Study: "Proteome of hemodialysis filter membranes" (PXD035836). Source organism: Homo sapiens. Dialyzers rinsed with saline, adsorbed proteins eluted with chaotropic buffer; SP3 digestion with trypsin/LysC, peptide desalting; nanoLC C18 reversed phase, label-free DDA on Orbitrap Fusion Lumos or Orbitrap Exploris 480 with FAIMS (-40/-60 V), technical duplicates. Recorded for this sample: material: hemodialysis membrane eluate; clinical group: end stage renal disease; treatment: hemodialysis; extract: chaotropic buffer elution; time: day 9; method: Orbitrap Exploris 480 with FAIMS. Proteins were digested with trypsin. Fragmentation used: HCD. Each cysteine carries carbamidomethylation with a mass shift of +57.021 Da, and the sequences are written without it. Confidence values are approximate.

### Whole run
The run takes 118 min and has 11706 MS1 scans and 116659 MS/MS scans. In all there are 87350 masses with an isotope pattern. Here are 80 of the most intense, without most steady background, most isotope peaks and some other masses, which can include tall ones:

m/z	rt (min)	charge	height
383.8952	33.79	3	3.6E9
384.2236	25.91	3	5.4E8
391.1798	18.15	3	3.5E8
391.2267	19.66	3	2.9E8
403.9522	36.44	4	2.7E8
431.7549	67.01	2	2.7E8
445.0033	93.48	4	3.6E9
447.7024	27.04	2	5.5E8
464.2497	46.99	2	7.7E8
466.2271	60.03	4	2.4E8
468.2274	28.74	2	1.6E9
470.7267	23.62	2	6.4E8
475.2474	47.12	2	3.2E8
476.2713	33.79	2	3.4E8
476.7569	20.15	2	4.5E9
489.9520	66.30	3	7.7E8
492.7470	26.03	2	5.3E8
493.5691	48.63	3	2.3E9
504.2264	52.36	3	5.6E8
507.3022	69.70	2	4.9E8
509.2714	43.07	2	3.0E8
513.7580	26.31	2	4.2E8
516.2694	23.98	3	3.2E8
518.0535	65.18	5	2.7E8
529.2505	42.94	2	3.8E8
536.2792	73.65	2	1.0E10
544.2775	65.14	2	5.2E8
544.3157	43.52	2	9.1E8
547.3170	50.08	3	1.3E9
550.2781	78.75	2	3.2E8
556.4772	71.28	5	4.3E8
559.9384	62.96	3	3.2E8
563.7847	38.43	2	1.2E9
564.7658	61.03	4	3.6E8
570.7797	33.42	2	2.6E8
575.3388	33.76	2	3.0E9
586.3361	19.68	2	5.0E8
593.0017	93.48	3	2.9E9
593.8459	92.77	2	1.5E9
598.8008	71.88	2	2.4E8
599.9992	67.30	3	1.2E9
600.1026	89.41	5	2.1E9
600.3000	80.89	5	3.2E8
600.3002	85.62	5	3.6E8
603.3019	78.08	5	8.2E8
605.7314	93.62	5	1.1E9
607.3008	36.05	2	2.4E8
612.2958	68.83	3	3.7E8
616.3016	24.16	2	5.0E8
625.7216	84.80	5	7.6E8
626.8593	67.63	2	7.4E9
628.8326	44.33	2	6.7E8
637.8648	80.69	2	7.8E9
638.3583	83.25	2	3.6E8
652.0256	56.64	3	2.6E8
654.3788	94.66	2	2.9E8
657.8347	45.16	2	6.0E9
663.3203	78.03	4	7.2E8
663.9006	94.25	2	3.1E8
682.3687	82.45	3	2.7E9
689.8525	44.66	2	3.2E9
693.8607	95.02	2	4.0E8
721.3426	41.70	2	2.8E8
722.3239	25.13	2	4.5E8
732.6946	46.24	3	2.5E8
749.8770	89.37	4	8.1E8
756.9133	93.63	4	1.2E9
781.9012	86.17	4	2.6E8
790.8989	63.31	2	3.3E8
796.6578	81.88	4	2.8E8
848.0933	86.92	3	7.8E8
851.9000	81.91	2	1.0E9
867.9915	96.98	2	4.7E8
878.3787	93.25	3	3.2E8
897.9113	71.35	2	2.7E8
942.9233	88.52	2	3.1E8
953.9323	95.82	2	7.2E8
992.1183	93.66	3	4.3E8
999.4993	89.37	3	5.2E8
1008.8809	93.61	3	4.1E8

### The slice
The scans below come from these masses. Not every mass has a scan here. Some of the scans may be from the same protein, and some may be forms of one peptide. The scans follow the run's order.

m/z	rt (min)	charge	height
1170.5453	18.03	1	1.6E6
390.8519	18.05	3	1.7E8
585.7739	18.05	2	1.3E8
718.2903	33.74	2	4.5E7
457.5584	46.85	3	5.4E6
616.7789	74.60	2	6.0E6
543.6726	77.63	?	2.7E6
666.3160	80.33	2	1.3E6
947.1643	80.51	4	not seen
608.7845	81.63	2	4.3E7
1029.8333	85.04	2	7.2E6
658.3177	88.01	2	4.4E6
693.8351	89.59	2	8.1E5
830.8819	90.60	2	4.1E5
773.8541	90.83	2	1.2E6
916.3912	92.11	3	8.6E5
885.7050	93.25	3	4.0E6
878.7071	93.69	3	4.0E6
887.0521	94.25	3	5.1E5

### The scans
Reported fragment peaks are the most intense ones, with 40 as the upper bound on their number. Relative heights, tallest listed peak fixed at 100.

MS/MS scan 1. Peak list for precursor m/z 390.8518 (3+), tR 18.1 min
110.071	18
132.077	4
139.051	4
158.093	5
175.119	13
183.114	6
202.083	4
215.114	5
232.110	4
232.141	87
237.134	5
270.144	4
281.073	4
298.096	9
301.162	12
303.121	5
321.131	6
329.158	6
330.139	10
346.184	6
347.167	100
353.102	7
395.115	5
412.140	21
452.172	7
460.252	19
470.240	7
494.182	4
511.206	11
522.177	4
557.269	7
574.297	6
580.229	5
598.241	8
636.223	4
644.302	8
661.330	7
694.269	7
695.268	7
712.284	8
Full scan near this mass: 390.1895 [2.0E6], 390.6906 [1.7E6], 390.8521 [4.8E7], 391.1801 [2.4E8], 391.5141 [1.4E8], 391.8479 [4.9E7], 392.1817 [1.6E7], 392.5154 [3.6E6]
Assigned peaks: immonium H 110.071, y_1-NH3 158.093, y_1 175.119, int SN 202.083, y_2-NH3 215.114, y_2 232.141, int HV 237.134, int CH 298.096, y_3-NH3 329.158, y_3 346.184, b_3-NH3 395.115, b_3 412.140, b_4-NH3 494.182, b_4 511.206, b_5-H2O 580.229, b_5 598.241, b_6-H2O 694.269, b_6 712.284
Putative peptide: NCHVSNLNGR
Confidence: almost certain

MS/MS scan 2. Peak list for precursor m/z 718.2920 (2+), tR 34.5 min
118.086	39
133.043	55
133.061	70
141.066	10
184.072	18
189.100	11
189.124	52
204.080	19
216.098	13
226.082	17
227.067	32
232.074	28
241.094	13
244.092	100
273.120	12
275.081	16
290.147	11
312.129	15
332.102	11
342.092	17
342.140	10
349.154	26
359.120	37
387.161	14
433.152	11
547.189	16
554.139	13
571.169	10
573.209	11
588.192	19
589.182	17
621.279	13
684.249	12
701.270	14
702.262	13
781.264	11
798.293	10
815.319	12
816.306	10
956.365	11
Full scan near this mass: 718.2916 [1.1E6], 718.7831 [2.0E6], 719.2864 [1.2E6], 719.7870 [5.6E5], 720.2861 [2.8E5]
Assigned peaks: y_1 118.086, immonium C(cam) 133.043, y_2 189.124, int CA-CO 204.080, a_2 216.098, b_2-H2O 226.082, b_2-NH3 227.067, int CA 232.074, b_2 244.092, int NTG 273.120, int NC 275.081, int GNC 332.102, b_3-NH3 342.092, y_3 349.154, b_3 359.120, int NTGN 387.161, int TGNC 433.152, b_5-NH3 571.169, b_5 588.192, b_6-NH3 684.249, b_6 701.270, b_7-NH3 798.293, b_7 815.319, b_9-NH3 956.365
Putative peptide: DQDNDLNTGNCAV
Confidence: almost certain

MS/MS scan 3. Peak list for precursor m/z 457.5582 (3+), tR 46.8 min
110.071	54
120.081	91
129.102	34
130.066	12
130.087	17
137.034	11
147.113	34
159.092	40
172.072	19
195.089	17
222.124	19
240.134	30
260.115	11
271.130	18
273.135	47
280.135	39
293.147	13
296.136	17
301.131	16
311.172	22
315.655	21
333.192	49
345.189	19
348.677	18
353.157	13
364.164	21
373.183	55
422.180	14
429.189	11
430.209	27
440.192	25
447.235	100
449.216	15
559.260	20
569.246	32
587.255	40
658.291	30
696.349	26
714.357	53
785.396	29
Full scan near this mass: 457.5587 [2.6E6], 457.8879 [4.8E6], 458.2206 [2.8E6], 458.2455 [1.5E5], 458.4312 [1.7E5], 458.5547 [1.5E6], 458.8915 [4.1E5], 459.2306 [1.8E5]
Assigned peaks: none
Putative peptide: no confident match

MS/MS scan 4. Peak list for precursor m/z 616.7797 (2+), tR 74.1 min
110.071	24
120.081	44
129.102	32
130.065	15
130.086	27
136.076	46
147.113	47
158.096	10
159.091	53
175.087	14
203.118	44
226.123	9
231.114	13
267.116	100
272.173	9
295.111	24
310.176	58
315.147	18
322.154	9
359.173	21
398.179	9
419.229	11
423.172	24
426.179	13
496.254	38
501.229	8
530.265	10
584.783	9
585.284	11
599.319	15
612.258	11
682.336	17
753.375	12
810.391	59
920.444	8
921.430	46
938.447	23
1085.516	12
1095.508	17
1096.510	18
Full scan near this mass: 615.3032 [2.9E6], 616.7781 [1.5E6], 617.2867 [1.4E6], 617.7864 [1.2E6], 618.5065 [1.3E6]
Assigned peaks: immonium F 120.081, y_1-H2O 129.102, y_1-NH3 130.086, immonium Y 136.076, y_1 147.113, immonium W 159.091, b_2-CH4SO 231.114, a_2 267.116, b_2 295.111, y_2 310.176, int GAW 315.147, b_3-CH4SO 359.173, b_3 423.172, y_3 496.254, precursor-CH4SO++ 584.783, precursor-CH4SO++ isotope 585.284, y_4 682.336, y_5 753.375, y_6 810.391, y_7-NH3 921.430, y_7 938.447, y_8 1085.516
Putative peptide: M[+15.9949]FQGAWWYK
Confidence: almost certain

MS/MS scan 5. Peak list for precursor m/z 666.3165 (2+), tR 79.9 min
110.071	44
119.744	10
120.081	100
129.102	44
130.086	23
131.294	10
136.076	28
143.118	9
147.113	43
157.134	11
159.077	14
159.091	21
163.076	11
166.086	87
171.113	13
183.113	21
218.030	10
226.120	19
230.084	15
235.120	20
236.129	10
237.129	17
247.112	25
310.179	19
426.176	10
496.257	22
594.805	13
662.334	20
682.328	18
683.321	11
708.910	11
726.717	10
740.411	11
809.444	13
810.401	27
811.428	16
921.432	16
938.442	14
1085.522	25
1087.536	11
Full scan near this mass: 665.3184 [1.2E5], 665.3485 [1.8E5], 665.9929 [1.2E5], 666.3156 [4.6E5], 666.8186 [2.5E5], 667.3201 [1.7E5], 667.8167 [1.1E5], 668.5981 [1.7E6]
Compared with scan 4, the neutral mass is about 99.07 Da heavier. The peaks in common include that scan's y_1, y_2, y_3, y_4, y_6, y_7 and y_8.
Assigned peaks: immonium F 120.081, y_1-H2O 129.102, y_1-NH3 130.086, immonium Y 136.076, y_1 147.113, immonium W 159.091, b_2-CH4SO 183.113, b_2 247.112, y_2 310.179, y_3 496.257, y_4 682.328, y_6 810.401, y_7-NH3 921.432, y_7 938.442, y_8 1085.522
Putative peptide: VM[+15.9949]FQGAWWYK
Confidence: almost certain

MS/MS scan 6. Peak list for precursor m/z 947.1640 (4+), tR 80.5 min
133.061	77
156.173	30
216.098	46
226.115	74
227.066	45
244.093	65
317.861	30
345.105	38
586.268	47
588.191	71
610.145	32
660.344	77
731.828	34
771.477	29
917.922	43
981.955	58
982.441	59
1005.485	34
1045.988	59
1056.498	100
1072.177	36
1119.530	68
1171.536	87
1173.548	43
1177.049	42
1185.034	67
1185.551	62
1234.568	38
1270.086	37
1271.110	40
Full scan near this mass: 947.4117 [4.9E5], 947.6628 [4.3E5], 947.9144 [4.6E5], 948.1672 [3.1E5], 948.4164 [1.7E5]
Assigned peaks: a_2 216.098, b_2-NH3 227.066, b_2 244.093, int DND 345.105, y_10++ 586.268, b_5 588.191, y_6 660.344, y_14++ 917.922, y_16++ 981.955, y_17++ 1045.988, y_9 1056.498, y_18++ 1119.530, y_10 1171.536, y_19++ 1185.034, y_20++ 1234.568, y_21++ 1270.086
Putative peptide: DQDNDLNTGNCAVMFQGAWWYKN[+0.9840]CHVSNLNGR
Confidence: highly likely

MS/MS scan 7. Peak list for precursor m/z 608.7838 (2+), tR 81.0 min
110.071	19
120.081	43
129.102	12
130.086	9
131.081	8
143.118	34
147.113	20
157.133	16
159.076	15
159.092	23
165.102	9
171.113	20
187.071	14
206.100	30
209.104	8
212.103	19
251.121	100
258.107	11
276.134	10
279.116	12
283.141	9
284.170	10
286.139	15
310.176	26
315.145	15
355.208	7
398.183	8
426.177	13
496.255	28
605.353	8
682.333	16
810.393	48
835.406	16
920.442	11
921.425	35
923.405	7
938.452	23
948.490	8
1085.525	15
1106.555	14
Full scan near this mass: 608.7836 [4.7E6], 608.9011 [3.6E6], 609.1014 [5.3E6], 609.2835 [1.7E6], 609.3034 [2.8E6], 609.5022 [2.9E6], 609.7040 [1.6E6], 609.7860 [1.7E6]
Relative to scan 4, the neutral mass is about 15.99 Da lighter. Recurring here: that scan's y_1, y_2, y_3, y_4, y_6, y_7 and y_8. Shifted by that mass: that scan's b_2 to 279.116.
Assigned peaks: immonium F 120.081, y_1-H2O 129.102, y_1-NH3 130.086, y_1 147.113, immonium W 159.092, a_2 251.121, int FQ 276.134, b_2 279.116, y_2 310.176, int GAW 315.145, y_3 496.255, y_4 682.333, y_6 810.393, y_7-NH3 921.425, y_7 938.452, y_8 1085.525
Putative peptide: MFQGAWWYK
Confidence: almost certain

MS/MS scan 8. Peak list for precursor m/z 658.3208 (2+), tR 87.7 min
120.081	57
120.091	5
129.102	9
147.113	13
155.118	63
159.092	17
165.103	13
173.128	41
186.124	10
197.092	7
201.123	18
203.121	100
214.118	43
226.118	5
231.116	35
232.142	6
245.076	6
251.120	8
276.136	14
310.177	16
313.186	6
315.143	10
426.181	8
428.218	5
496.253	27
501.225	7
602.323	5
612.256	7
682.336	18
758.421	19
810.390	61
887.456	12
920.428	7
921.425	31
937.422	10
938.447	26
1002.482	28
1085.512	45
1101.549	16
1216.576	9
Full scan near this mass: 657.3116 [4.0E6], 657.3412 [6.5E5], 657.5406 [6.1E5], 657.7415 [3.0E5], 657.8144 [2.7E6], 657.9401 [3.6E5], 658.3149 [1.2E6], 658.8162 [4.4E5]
Against scan 5, the neutral mass is about 15.99 Da lighter. Recurring here: scan 5's y_1, y_2, y_3, y_4, y_6, y_7 and y_8. Moved by the same mass: scan 5's b_2 to 231.116.
Assigned peaks: immonium F 120.081, y_1-H2O 129.102, y_1 147.113, immonium W 159.092, a_2 203.121, b_2 231.116, int FQ 276.136, y_2 310.177, int GAW 315.143, y_3 496.253, int GAWW 501.225, y_4 682.336, y_6 810.390, y_7-NH3 921.425, y_7 938.447, y_8 1085.512, y_9 1216.576
Putative peptide: VMFQGAWWYK
Confidence: almost certain

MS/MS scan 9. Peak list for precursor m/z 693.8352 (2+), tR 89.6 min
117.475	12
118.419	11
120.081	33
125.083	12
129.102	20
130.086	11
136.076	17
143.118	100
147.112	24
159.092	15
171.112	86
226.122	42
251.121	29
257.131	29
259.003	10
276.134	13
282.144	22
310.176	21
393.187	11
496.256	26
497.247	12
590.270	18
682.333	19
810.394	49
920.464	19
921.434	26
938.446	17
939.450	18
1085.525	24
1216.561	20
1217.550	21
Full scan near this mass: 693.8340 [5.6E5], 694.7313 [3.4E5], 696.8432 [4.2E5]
Compared with scan 8, the neutral mass is about 71.03 Da heavier. The peaks in common include scan 8's y_1, y_2, y_3, y_4, y_6, y_7, y_8 and y_9.
Assigned peaks: immonium F 120.081, y_1-H2O 129.102, y_1-NH3 130.086, immonium Y 136.076, a_2 143.118, y_1 147.112, immonium W 159.092, b_2 171.112, int FQ 276.134, y_2 310.176, y_3 496.256, y_4 682.333, y_6 810.394, y_7-NH3 921.434, y_7 938.446, y_7 isotope 939.450, y_8 1085.525, y_9 1216.561
Putative peptide: AVMFQGAWWYK
Confidence: almost certain

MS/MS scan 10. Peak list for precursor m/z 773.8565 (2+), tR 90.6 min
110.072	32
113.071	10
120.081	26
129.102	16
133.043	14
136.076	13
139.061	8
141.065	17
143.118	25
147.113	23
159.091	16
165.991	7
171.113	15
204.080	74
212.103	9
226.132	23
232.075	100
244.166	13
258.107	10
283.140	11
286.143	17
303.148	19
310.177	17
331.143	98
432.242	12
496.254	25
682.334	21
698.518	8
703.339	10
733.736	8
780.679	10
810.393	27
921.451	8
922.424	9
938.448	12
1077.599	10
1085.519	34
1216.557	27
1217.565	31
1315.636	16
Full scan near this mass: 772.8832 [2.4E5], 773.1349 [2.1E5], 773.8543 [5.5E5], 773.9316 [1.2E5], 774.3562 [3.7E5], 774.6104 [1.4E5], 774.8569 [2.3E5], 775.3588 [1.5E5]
Relative to scan 9, this peptide measures about 160.04 Da heavier. Shared peaks include scan 9's y_1, y_2, y_3, y_4, y_6, y_7, y_8 and y_9.
Assigned peaks: immonium F 120.081, y_1-H2O 129.102, a_1 133.043, immonium Y 136.076, int AV-CO 143.118, y_1 147.113, immonium W 159.091, int AV 171.113, a_2 204.080, b_2 232.075, a_3 303.148, y_2 310.177, b_3 331.143, y_3 496.254, y_4 682.334, y_6 810.393, y_7 938.448, y_8 1085.519, y_9 1216.557, y_9 isotope 1217.565, y_10 1315.636
Putative peptide: CAVMFQGAWWYK
Confidence: almost certain

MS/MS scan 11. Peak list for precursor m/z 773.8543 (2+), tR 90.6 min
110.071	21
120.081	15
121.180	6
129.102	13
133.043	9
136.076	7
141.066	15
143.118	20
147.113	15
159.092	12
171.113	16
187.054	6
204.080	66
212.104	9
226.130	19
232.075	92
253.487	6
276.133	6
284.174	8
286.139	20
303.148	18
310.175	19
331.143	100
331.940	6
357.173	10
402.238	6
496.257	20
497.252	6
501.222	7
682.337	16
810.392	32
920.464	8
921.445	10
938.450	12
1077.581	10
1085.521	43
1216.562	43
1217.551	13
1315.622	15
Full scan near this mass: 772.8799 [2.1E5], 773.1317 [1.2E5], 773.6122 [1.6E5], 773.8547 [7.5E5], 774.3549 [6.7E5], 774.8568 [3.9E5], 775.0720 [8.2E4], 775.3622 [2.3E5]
Same precursor as scan 10 and at about the same time. Shared peaks include scan 10's y_2, y_3, y_4, y_6, y_7, y_8, y_9 and y_10.
Assigned peaks: immonium F 120.081, y_1-H2O 129.102, a_1 133.043, immonium Y 136.076, int AV-CO 143.118, y_1 147.113, immonium W 159.092, int AV 171.113, a_2 204.080, b_2 232.075, int FQ 276.133, a_3 303.148, y_2 310.175, b_3 331.143, y_3 496.257, int GAWW 501.222, y_4 682.337, y_6 810.392, y_7 938.450, y_8 1085.521, y_9 1216.562, y_10 1315.622
Putative peptide: CAVMFQGAWWYK
Confidence: almost certain

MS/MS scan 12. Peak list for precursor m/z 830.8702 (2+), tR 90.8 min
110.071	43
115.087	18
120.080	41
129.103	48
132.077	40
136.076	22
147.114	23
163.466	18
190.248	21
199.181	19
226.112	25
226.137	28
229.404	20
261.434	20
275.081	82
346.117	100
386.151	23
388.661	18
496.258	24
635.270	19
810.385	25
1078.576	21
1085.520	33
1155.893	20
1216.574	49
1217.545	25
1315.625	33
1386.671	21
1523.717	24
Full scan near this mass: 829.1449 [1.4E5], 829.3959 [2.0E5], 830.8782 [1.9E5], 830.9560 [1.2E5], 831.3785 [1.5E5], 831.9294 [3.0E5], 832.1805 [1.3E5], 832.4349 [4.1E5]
Compared with scan 10, the neutral mass is about 114.03 Da heavier. Recurring here: scan 10's y_1, y_3, y_6, y_8, y_9 and y_10.
Assigned peaks: immonium F 120.080, y_1-H2O 129.103, immonium Y 136.076, y_1 147.114, b_2 275.081, b_3 346.117, y_3 496.258, y_6 810.385, y_8 1085.520, y_9 1216.574, y_10 1315.625, y_11 1386.671
Putative peptide: NCAVMFQGAWWYK
Confidence: almost certain

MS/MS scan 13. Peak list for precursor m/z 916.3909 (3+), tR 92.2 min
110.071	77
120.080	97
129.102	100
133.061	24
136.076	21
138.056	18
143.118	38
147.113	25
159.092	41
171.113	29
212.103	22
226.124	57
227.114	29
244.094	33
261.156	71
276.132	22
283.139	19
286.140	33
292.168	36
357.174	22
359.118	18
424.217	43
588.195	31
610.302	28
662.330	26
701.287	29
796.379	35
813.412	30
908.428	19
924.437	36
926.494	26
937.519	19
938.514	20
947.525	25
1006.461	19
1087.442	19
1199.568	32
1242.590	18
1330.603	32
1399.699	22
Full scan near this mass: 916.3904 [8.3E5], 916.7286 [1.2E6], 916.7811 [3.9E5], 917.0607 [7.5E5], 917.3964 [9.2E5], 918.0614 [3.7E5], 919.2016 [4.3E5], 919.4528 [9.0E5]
Relative to scan 2, the neutral mass is about 1311.58 Da heavier. Shared peaks include scan 2's b_2, b_3 and b_5.
Assigned peaks: immonium F 120.080, y_1 133.061, immonium Y 136.076, int AV-CO 143.118, immonium W 159.092, int AV 171.113, b_2 244.094, y_2 261.156, int YK 292.168, b_3 359.118, y_3 424.217, b_5 588.195, y_4 610.302, y_5 796.379, y_7 924.437, b_10 1087.442, y_9 1199.568, y_10 1330.603
Putative peptide: DQDNDLNTGNCAVMFQGAWWYKN
Confidence: almost certain

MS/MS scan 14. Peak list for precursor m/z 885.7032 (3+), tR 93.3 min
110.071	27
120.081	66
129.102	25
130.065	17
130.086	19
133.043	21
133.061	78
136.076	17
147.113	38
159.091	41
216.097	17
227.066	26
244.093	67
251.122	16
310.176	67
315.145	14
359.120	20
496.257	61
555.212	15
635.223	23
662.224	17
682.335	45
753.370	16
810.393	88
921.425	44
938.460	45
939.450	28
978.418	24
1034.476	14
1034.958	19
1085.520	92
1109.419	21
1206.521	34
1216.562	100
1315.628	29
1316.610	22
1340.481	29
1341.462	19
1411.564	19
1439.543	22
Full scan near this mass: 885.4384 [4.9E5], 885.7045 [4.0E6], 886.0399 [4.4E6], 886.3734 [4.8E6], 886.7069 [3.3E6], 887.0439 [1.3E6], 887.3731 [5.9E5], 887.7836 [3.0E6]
Relative to scan 12, the neutral mass is about 994.36 Da heavier. The peaks in common include scan 12's y_1, y_3, y_6, y_8, y_9 and y_10. Shifted by that mass: that scan's b_3 to 1340.481 (b_12 here).
Assigned peaks: immonium F 120.081, y_1-H2O 129.102, y_1-NH3 130.086, immonium C(cam) 133.043, immonium Y 136.076, y_1 147.113, immonium W 159.091, a_2 216.097, b_2-NH3 227.066, b_2 244.093, y_2 310.176, int GAW 315.145, b_3 359.120, y_3 496.257, y_4 682.335, y_5 753.370, y_6 810.393, y_7-NH3 921.425, y_7 938.460, y_8 1085.520, b_10 1109.419, y_20++ 1206.521, y_9 1216.562, y_10 1315.628, b_12 1340.481, b_13 1439.543
Putative peptide: DQDNDLNTGNCAVMFQGAWWYK plus a sodium ion in place of a proton (+21.982 Da), site not determined
Confidence: highly likely

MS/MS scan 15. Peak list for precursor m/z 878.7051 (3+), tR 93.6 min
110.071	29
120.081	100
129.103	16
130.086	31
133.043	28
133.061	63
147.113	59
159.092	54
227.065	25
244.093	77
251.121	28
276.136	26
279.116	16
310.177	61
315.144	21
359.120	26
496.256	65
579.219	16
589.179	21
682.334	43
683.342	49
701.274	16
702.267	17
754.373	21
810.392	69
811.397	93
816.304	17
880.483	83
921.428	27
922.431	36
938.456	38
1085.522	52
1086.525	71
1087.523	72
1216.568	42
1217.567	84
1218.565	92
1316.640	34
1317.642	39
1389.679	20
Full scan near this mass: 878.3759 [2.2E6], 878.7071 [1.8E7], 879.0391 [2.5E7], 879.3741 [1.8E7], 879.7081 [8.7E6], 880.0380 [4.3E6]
Relative to scan 14, this peptide measures about 20.99 Da lighter. The peaks in common include scan 14's y_1, y_2, y_3, y_4, y_6, y_7, y_8 and y_9.
Assigned peaks: immonium F 120.081, y_1-H2O 129.103, y_1-NH3 130.086, immonium C(cam) 133.043, y_1 147.113, immonium W 159.092, b_2-NH3 227.065, b_2 244.093, int MF-CO 251.121, int FQ 276.136, int MF 279.116, y_2 310.177, int GAW 315.144, b_3 359.120, y_3 496.256, b_5 589.179, y_4 682.334, b_6 702.267, y_6 810.392, b_7 816.304, y_7-NH3 921.428, y_7 938.456, y_8 1085.522, y_9 1216.568
Putative peptide: DQDN[+0.9840]DLNTGNCAVMFQGAWWYK
Confidence: more likely than not
Also possible: DQDNDLN[+0.9840]TGNCAVMFQGAWWYK (less likely)
The site of the modification is ambiguous.

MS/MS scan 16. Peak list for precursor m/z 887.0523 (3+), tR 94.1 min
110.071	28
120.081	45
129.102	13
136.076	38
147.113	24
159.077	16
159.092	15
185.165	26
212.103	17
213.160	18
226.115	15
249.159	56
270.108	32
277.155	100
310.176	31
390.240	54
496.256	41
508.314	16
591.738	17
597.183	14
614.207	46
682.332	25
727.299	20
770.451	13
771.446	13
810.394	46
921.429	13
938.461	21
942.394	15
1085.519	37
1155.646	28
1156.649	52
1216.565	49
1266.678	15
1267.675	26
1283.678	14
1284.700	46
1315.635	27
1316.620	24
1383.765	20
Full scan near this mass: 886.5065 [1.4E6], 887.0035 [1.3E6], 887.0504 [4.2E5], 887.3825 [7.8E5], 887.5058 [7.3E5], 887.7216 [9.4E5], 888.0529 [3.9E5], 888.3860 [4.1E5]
Against scan 14, this peptide measures about 4.05 Da heavier. Shared peaks include that scan's y_2, y_3, y_4, y_6, y_7, y_8, y_9 and y_10.
Assigned peaks: immonium F 120.081, y_1-H2O 129.102, immonium Y 136.076, y_1 147.113, int TG 159.077, immonium W 159.092, b_2 270.108, y_2 310.176, y_3 496.256, b_5-NH3 597.183, b_5 614.207, y_4 682.332, b_6 727.299, y_6 810.394, y_7-NH3 921.429, y_7 938.461, b_8 942.394, y_8 1085.519, y_9 1216.565, y_10 1315.635
Putative peptide: [+26.0157]-DQDNDLNTGNCAVMFQGAWWYK
Confidence: more likely than not

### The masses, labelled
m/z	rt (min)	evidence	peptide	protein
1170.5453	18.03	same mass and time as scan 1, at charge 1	NCHVSNLNGR	FCN2
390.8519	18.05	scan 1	NCHVSNLNGR	FCN2
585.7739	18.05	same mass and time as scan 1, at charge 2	NCHVSNLNGR	FCN2
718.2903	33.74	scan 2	DQDNDLNTGNCAV	FCN2
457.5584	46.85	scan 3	not assigned	-
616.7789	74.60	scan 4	M[+15.9949]FQGAWWYK	FCN2
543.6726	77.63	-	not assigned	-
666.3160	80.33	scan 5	VM[+15.9949]FQGAWWYK	FCN2
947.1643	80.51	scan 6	DQDNDLNTGNCAVMFQGAWWYKN[+0.9840]CHVSNLNGR	FCN2
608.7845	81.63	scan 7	MFQGAWWYK	FCN2
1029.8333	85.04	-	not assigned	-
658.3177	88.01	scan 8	VMFQGAWWYK	FCN2
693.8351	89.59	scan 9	AVMFQGAWWYK	FCN2
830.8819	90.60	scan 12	NCAVMFQGAWWYK	FCN2
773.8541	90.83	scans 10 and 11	CAVMFQGAWWYK	FCN2
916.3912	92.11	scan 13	DQDNDLNTGNCAVMFQGAWWYKN	FCN2
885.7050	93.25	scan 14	DQDNDLNTGNCAVMFQGAWWYK plus a sodium ion in place of a proton (+21.982 Da), site not determined	FCN2
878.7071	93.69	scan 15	DQDN[+0.9840]DLNTGNCAVMFQGAWWYK (site uncertain)	FCN2
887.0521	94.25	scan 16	[+26.0157]-DQDNDLNTGNCAVMFQGAWWYK (uncertain)	FCN2, if the peptide is right

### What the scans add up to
- Scans 1, 2, 4, 5, 6, 7, 8, 9, 10, 11, 12, 13, 14 and 15: 10 peptides of Ficolin-2 (FCN2, Q15485). These scans cover residues 247-278 of its 313 residues. Scan 16 may belong here too.